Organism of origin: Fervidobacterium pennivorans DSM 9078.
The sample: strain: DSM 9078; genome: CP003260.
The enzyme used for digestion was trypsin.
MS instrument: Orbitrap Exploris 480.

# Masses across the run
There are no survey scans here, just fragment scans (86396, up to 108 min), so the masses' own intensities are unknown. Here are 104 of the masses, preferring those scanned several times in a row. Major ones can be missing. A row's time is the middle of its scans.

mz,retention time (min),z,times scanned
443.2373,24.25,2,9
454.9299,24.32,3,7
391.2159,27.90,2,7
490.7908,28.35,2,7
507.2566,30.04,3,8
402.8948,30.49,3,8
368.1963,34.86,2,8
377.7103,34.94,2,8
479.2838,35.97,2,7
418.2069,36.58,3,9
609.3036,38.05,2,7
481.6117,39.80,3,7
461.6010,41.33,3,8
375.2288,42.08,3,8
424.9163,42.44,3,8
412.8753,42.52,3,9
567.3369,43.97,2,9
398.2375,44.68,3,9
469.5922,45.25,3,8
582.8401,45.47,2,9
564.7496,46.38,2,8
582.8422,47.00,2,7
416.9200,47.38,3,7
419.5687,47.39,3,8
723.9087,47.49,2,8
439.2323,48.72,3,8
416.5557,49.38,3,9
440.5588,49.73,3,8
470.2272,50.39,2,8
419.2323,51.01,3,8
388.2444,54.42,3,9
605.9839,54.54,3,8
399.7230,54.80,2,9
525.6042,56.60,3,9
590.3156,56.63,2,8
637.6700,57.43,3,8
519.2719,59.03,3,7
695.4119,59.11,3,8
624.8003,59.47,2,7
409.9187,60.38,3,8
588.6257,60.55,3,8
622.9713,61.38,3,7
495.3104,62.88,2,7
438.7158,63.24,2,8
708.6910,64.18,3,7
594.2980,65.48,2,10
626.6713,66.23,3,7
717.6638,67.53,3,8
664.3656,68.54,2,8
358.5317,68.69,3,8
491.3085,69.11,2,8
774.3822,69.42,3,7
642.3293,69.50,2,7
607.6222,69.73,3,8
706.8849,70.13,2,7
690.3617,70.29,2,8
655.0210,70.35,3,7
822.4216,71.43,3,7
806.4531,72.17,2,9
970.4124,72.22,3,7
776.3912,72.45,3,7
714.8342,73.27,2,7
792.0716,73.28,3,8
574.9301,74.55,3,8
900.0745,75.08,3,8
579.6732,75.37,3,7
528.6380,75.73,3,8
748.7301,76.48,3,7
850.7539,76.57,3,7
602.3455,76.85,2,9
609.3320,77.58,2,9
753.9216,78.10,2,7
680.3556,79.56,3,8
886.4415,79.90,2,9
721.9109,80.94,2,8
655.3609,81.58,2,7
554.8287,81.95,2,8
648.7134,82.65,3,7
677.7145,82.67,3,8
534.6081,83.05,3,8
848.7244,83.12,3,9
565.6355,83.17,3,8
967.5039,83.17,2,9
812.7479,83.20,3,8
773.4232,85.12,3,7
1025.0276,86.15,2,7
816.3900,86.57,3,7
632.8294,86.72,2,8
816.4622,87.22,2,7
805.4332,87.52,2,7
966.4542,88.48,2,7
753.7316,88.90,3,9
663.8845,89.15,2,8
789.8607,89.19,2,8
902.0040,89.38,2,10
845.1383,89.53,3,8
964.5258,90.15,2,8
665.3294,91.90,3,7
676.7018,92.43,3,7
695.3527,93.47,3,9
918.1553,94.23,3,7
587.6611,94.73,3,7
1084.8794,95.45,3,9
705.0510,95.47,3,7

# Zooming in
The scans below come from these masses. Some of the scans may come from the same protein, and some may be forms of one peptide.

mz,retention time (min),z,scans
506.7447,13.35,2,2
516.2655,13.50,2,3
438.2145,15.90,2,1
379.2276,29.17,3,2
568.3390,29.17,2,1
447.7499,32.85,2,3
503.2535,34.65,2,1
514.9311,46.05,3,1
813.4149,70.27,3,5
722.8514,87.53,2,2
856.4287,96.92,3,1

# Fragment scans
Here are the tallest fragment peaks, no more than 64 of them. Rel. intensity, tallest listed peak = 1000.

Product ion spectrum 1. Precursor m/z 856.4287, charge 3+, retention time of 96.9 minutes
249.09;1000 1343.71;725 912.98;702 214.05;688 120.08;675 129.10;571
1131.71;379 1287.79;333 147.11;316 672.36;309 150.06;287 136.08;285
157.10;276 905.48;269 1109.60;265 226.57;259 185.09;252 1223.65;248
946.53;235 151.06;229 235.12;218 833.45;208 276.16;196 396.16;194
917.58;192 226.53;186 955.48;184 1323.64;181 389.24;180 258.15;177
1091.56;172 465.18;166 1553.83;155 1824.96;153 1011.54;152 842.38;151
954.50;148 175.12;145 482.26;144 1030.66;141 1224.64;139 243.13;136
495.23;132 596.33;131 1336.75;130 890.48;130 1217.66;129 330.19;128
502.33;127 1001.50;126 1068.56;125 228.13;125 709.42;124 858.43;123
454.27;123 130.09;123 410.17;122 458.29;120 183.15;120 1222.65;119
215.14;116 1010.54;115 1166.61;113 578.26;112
Proposed sequence: TM(+15.99)FSLM(+15.99)PSSPIPHYLMAEILEK, probability 90%
From: Response regulator with CheY-like receiver, AAA-type ATPase, and DNA-binding domains (Ferpe_1955, H9UER1)
Fragment ions: 120.08 Imm-F, 129.10 y1-H2O, 130.09 y1-NH3, 136.08 Imm-Y, 147.11 y1, 185.09 b2-CH4SO, 215.14 internal-EI-CO, 235.12 internal-PH, 243.13 internal-EI, 249.09 b2, 258.15 y2-H2O, 276.16 y2, 389.24 y3, 396.16 b3, 465.18 b4-H2O, 482.26 internal-PSSPI, 495.23 internal-M(+15.99)FSL, 502.33 y4, 578.26 b5-H2O, 672.36 y11^2+, 833.45 y7, 912.98 y16^2+, 946.53 y8, 1109.60 y9, 1343.71 y11, 1553.83 y13, 1824.96 y16

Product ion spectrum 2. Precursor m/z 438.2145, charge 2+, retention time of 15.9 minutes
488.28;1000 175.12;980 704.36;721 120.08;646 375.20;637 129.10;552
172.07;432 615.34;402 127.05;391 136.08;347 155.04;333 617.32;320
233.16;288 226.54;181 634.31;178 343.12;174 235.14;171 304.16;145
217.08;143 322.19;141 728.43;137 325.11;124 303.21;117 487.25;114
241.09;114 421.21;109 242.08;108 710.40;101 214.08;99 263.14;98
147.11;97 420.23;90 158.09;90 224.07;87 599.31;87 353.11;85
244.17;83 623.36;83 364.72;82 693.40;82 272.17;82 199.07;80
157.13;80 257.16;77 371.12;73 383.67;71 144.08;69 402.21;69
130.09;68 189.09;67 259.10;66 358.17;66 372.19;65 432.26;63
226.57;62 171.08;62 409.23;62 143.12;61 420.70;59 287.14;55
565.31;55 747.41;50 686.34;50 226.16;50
Proposed sequence: GNSELAER, probability 99%
From: Response regulator with CheY-like receiver, AAA-type ATPase, and DNA-binding domains (Ferpe_1955, H9UER1)
Fragment ions: 144.08 a2, 155.04 b2-NH3, 158.09 y1-NH3, 172.07 b2, 175.12 y1, 189.09 internal-SE-CO, 199.07 internal-SE-H2O, 217.08 internal-SE, 241.09 b3-H2O, 242.08 b3-NH3, 259.10 b3, 287.14 y2-NH3, 304.16 y2, 358.17 y3-NH3, 371.12 b4-NH3, 375.20 y3, 488.28 y4, 599.31 y5-H2O, 617.32 y5, 686.34 y6-H2O, 704.36 y6

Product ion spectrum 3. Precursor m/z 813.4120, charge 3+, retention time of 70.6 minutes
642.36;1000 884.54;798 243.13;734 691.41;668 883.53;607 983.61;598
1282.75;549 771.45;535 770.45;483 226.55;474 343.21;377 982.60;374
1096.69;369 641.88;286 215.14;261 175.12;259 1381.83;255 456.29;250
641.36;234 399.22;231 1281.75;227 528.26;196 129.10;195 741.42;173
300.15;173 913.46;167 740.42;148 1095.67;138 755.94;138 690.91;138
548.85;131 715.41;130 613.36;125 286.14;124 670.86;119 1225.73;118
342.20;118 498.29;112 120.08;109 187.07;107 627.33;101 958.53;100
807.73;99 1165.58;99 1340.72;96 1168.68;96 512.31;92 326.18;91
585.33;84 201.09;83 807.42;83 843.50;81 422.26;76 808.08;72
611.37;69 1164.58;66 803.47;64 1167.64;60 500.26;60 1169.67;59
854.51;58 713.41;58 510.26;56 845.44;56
Proposed sequence: EAEGLIHSNFPGDLDKAEQIVR, probability 70%; EAEGLIHSNFPGDLDKAEQLVR, probability 20%
The sequence fits with Ile and with Leu.
From: Response regulator with CheY-like receiver, AAA-type ATPase, and DNA-binding domains (Ferpe_1955, H9UER1)
Fragment ions for the leading candidate: 120.08 Imm-F, 175.12 y1, 201.09 b2, 422.26 y7^2+, 670.86 y12^2+, 715.41 y6, 807.42 prec-H2O^3+, 807.73 prec-NH3^3+, 843.50 y7, 913.46 y16^2+, 958.53 y8, 1340.72 y12

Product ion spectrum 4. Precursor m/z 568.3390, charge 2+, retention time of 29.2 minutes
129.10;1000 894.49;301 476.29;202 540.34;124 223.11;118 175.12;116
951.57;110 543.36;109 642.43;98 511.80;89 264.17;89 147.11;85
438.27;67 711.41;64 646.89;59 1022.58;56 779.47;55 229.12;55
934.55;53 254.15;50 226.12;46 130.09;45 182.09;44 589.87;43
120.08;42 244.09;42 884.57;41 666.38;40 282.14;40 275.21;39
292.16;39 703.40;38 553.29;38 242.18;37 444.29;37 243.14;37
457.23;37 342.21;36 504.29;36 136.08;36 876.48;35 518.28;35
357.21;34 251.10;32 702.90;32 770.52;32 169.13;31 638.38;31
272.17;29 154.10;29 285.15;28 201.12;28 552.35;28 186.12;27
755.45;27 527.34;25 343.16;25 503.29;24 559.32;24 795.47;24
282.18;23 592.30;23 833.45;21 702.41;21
Proposed sequence: IKDLLDYKK, probability 99%
From: Response regulator with CheY-like receiver, AAA-type ATPase, and DNA-binding domains (Ferpe_1955, H9UER1)
Fragment ions: 129.10 y1-H2O, 130.09 y1-NH3, 136.08 Imm-Y, 147.11 y1, 242.18 b2, 275.21 y2, 357.21 b3, 438.27 y3, 457.23 internal-DLLD, 503.29 y8-NH3^2+, 511.80 y8^2+, 553.29 y4, 666.38 y5, 779.47 y6, 876.48 y7-H2O, 894.49 y7, 1022.58 y8

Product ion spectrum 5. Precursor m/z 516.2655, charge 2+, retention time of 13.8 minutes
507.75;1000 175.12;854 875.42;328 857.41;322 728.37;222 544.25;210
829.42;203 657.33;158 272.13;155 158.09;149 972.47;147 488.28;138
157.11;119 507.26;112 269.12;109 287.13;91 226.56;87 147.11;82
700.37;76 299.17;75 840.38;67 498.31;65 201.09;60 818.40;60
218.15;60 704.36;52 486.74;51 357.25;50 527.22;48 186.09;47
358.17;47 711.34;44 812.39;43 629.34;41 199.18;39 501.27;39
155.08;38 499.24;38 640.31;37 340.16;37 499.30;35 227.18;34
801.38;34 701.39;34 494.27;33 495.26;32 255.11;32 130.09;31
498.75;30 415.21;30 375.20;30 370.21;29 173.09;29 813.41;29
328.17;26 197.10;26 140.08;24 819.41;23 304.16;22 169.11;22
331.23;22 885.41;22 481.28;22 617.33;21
Against scan 2, this peptide measures about 156.10 Da heavier. Recurring here: scan 2's y1, y2, y3, y4 and y6. Moved by the same mass: scan 2's b2 to 328.17 (b3 here), b3 to 415.21 (b4 here).
Proposed sequence: RGNSELAER, probability 99%
From: Response regulator with CheY-like receiver, AAA-type ATPase, and DNA-binding domains (Ferpe_1955, H9UER1)
Fragment ions: 157.11 y1-H2O, 158.09 y1-NH3, 173.09 internal-AE-CO, 175.12 y1, 197.10 b2-NH3, 201.09 internal-AE, 287.13 y2-NH3, 304.16 y2, 328.17 b3, 358.17 y3-NH3, 375.20 y3, 415.21 b4, 488.28 y4, 507.26 prec-H2O^2+, 507.75 prec-NH3^2+, 527.22 b5-NH3, 544.25 b5, 629.34 a6, 640.31 b6-NH3, 657.33 b6, 700.37 a7, 704.36 y6, 711.34 b7-NH3, 728.37 b7, 801.38 y7-NH3, 818.40 y7, 829.42 a8, 840.38 b8-NH3, 857.41 b8, 875.42 y8

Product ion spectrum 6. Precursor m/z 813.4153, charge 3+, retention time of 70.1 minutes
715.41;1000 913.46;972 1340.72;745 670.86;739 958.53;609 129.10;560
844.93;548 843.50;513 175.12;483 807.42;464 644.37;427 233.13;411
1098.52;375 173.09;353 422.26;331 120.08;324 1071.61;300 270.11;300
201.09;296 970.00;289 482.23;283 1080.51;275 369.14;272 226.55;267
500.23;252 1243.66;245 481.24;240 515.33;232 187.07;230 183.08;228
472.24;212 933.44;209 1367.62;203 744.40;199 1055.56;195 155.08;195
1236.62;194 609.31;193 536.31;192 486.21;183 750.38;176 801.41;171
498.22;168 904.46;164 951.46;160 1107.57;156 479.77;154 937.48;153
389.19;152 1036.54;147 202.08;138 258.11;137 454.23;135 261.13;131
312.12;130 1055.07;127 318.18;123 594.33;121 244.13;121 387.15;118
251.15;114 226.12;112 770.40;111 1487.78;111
Proposed sequence: EAEGLIHSNFPGDLDKAEQIVR, probability 75%; EAEGLIHSNFPGDLDKAEQLVR, probability 25%
The sequence fits with Ile and with Leu.
From: Response regulator with CheY-like receiver, AAA-type ATPase, and DNA-binding domains (Ferpe_1955, H9UER1)
Fragment ions for the leading candidate: 120.08 Imm-F, 155.08 internal-PG, 173.09 a2, 175.12 y1, 183.08 b2-H2O, 187.07 internal-EG, 201.09 b2, 202.08 internal-SN, 244.13 internal-DK, 251.15 internal-IH, 258.11 internal-EQ, 270.11 internal-PGD, 312.12 b3-H2O, 369.14 b4-H2O, 387.15 b4, 422.26 y7^2+, 472.24 a5, 479.77 y8^2+, 486.21 internal-HSNF, 498.22 internal-PGDLD, 500.23 b5, 515.33 y4, 536.31 y9^2+, 644.37 y5, 670.86 y12^2+, 715.41 y6, 744.40 y13^2+, 750.38 b7, 770.40 y21^3+, 801.41 y14^2+, 807.42 prec-H2O^3+, 843.50 y7, 844.93 y15^2+, 904.46 y16-H2O^2+, 913.46 y16^2+, 933.44 b9-H2O, 951.46 b9, 958.53 y8, 970.00 y17^2+, 1055.07 y19^2+, 1071.61 y9, 1080.51 b10-H2O, 1098.52 b10, 1243.66 y11, 1340.72 y12, 1367.62 b13, 1487.78 y13
Apparently also in the isolation window: M(+15.99)LQEAVDNLIYNGK (2+, m/z 812.41): 261.13 b2, 318.18 y3, 389.19 b3, 481.24 y4, 594.33 y5

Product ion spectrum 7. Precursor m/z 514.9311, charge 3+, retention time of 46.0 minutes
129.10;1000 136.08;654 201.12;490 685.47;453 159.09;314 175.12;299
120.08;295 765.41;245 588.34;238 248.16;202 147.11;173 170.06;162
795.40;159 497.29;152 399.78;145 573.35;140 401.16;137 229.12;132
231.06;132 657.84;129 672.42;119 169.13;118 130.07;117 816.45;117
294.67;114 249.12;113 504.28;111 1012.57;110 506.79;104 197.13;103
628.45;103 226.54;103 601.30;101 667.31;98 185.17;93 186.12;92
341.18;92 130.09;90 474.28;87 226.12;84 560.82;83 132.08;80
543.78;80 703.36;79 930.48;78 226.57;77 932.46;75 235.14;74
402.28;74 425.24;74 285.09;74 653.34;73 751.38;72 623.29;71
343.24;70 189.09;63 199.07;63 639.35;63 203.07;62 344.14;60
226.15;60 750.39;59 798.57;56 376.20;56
Proposed sequence: DLLDYKKESFER, probability 99%
From: Response regulator with CheY-like receiver, AAA-type ATPase, and DNA-binding domains (Ferpe_1955, H9UER1)
Fragment ions: 120.08 Imm-F, 136.08 Imm-Y, 175.12 y1, 201.12 a2, 226.12 y3^2+, 229.12 b2, 543.78 y8^2+, 601.30 y9^2+, 657.84 y10^2+, 667.31 y5, 795.40 y6
Apparently also in the isolation window: WDTEPVIDPKDTK (3+, m/z 515.26): 147.11 y1, 248.16 y2, 588.34 y5, 703.36 y6, 816.45 y7, 1012.57 y9

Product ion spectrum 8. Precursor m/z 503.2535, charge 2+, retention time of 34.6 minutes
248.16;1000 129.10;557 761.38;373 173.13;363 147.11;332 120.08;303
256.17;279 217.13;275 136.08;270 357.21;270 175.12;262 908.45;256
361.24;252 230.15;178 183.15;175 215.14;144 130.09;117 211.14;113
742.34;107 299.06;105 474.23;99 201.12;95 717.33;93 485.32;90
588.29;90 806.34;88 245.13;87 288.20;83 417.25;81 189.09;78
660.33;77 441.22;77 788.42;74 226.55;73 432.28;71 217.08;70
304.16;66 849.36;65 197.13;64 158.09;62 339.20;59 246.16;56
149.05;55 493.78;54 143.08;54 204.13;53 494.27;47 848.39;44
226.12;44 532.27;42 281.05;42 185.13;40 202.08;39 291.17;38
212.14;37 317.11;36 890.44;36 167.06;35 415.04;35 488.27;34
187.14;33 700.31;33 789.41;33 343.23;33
Proposed sequence: PFTQDELR, probability 99%
From: Response regulator with CheY-like receiver, AAA-type ATPase, and DNA-binding domains (Ferpe_1955, H9UER1)
Fragment ions: 120.08 Imm-F, 158.09 y1-NH3, 175.12 y1, 217.13 a2, 245.13 b2, 288.20 y2, 417.25 y3, 474.23 b4, 532.27 y4, 660.33 y5, 761.38 y6, 890.44 y7-H2O, 908.45 y7

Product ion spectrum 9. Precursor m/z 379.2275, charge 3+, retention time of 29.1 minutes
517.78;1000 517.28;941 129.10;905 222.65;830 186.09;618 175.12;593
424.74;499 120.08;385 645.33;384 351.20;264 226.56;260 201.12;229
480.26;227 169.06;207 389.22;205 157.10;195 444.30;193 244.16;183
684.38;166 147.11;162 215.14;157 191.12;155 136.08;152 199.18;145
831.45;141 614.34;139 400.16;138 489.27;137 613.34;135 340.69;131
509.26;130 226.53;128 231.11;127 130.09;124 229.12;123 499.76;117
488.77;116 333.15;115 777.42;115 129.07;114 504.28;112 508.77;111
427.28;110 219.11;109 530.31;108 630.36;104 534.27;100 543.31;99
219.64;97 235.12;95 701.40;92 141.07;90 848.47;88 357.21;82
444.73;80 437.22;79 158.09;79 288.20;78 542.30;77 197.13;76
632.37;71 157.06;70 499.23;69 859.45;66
Proposed sequence: IKDLLDYKK, probability 65%
From: Response regulator with CheY-like receiver, AAA-type ATPase, and DNA-binding domains (Ferpe_1955, H9UER1), if the peptide is right
Fragment ions: 129.10 y1-H2O, 130.09 y1-NH3, 136.08 Imm-Y, 147.11 y1, 219.64 y3^2+, 357.21 b3

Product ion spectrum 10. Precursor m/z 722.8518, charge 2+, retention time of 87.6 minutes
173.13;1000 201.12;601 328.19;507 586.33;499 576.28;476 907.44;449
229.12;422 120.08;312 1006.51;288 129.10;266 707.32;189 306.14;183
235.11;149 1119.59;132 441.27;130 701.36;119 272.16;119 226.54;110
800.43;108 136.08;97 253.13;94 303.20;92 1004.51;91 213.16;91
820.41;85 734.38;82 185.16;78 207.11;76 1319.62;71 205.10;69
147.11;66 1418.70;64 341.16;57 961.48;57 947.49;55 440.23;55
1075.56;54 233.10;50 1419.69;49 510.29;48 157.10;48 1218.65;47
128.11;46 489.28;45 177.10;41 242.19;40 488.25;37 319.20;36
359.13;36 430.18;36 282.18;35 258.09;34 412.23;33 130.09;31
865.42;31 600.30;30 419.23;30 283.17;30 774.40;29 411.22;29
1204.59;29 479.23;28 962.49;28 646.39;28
Proposed sequence: no peptide assigned

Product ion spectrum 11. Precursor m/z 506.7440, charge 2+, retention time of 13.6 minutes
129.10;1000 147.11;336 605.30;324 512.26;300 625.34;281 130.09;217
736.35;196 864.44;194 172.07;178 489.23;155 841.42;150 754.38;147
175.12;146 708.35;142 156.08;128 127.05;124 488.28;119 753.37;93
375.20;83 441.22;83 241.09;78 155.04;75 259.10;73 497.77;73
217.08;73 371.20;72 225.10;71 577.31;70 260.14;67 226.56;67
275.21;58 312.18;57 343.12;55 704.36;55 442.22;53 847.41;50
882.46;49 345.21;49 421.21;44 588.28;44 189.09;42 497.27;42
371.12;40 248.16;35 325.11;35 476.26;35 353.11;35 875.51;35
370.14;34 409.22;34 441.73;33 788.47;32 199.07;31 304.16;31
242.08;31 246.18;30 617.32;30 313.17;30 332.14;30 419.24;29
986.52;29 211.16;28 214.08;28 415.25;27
Against scan 2, the neutral mass is about 137.06 Da heavier. Shared peaks include scan 2's b2 and b3. Moved by the same mass: scan 2's y1 to 312.18 (y2 here), y2 to 441.22 (y3 here), y3 to 512.26 (y4 here), y4 to 625.34 (y5 here), y5 to 754.38 (y6 here).
Proposed sequence: GNSELAERH, probability 99%
From: Response regulator with CheY-like receiver, AAA-type ATPase, and DNA-binding domains (Ferpe_1955, H9UER1)
Fragment ions: 155.04 b2-NH3, 156.08 y1, 172.07 b2, 241.09 b3-H2O, 242.08 b3-NH3, 259.10 b3, 312.18 y2, 313.17 y5^2+, 370.14 b4-H2O, 371.12 b4-NH3, 421.21 y7^2+, 441.22 y3, 512.26 y4, 625.34 y5, 754.38 y6, 841.42 y7

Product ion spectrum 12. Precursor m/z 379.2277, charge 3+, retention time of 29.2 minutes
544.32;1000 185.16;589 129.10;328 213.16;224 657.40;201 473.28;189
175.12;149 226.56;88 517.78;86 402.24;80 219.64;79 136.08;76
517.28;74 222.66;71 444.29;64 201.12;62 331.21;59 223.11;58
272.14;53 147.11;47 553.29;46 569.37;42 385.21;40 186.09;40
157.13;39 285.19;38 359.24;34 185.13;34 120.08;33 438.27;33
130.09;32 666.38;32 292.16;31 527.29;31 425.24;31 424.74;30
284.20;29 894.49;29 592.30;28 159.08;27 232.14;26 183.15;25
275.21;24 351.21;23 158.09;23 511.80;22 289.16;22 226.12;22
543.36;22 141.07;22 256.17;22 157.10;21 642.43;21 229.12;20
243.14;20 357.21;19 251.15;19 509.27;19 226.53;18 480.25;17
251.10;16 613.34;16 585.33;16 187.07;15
The same neutral mass as scan 4, in a different charge state and at about the same time. The peaks in common include that scan's b3, y1, y2, y3, y4, y5, y7 and y8^2+.
Proposed sequence: IKDLLDYKK, probability 90%
From: Response regulator with CheY-like receiver, AAA-type ATPase, and DNA-binding domains (Ferpe_1955, H9UER1)
Fragment ions: 129.10 y1-H2O, 130.09 y1-NH3, 136.08 Imm-Y, 147.11 y1, 219.64 y3^2+, 275.21 y2, 357.21 b3, 438.27 y3, 511.80 y8^2+, 553.29 y4, 666.38 y5, 894.49 y7

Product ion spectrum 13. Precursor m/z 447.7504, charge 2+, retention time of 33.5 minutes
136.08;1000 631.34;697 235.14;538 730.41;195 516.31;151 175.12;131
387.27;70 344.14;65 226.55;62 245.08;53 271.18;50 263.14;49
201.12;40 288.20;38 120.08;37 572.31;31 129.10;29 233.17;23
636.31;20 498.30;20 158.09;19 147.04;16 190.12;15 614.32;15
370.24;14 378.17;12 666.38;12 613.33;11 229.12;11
Proposed sequence: unidentified
Seems to contain ions of: YVDEVIR (2+, m/z 447.24): 175.12 y1, 263.14 b2, 288.20 y2, 378.17 b3, 387.27 y3, 516.31 y4, 631.34 y5, 730.41 y6

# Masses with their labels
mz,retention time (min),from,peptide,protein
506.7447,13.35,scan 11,GNSELAERH,"Response regulator with CheY-like receiver, AAA-type ATPase, and DNA-binding domains (H9UER1)"
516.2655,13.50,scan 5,RGNSELAER,"Response regulator with CheY-like receiver, AAA-type ATPase, and DNA-binding domains (H9UER1)"
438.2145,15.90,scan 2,GNSELAER,"Response regulator with CheY-like receiver, AAA-type ATPase, and DNA-binding domains (H9UER1)"
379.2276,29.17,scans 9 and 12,IKDLLDYKK,"Response regulator with CheY-like receiver, AAA-type ATPase, and DNA-binding domains (H9UER1)"
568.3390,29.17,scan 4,IKDLLDYKK,"Response regulator with CheY-like receiver, AAA-type ATPase, and DNA-binding domains (H9UER1)"
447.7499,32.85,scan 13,no label,-
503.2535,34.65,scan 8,PFTQDELR,"Response regulator with CheY-like receiver, AAA-type ATPase, and DNA-binding domains (H9UER1)"
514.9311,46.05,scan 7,DLLDYKKESFER,"Response regulator with CheY-like receiver, AAA-type ATPase, and DNA-binding domains (H9UER1)"
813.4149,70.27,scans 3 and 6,EAEGLIHSNFPGDLDKAEQIVR (I or L uncertain),"Response regulator with CheY-like receiver, AAA-type ATPase, and DNA-binding domains (H9UER1)"
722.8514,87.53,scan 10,no label,-
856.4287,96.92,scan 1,TM(+15.99)FSLM(+15.99)PSSPIPHYLMAEILEK,"Response regulator with CheY-like receiver, AAA-type ATPase, and DNA-binding domains (H9UER1)"

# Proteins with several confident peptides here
- Scans 1, 2, 3, 4, 5, 6, 7, 8, 11 and 12: 8 peptides of Response regulator with CheY-like receiver, AAA-type ATPase, and DNA-binding domains (Ferpe_1955, H9UER1). These scans cover residues 107-114, 117-130 and 134-187 of its 210 residues. Scan 9 may belong here too.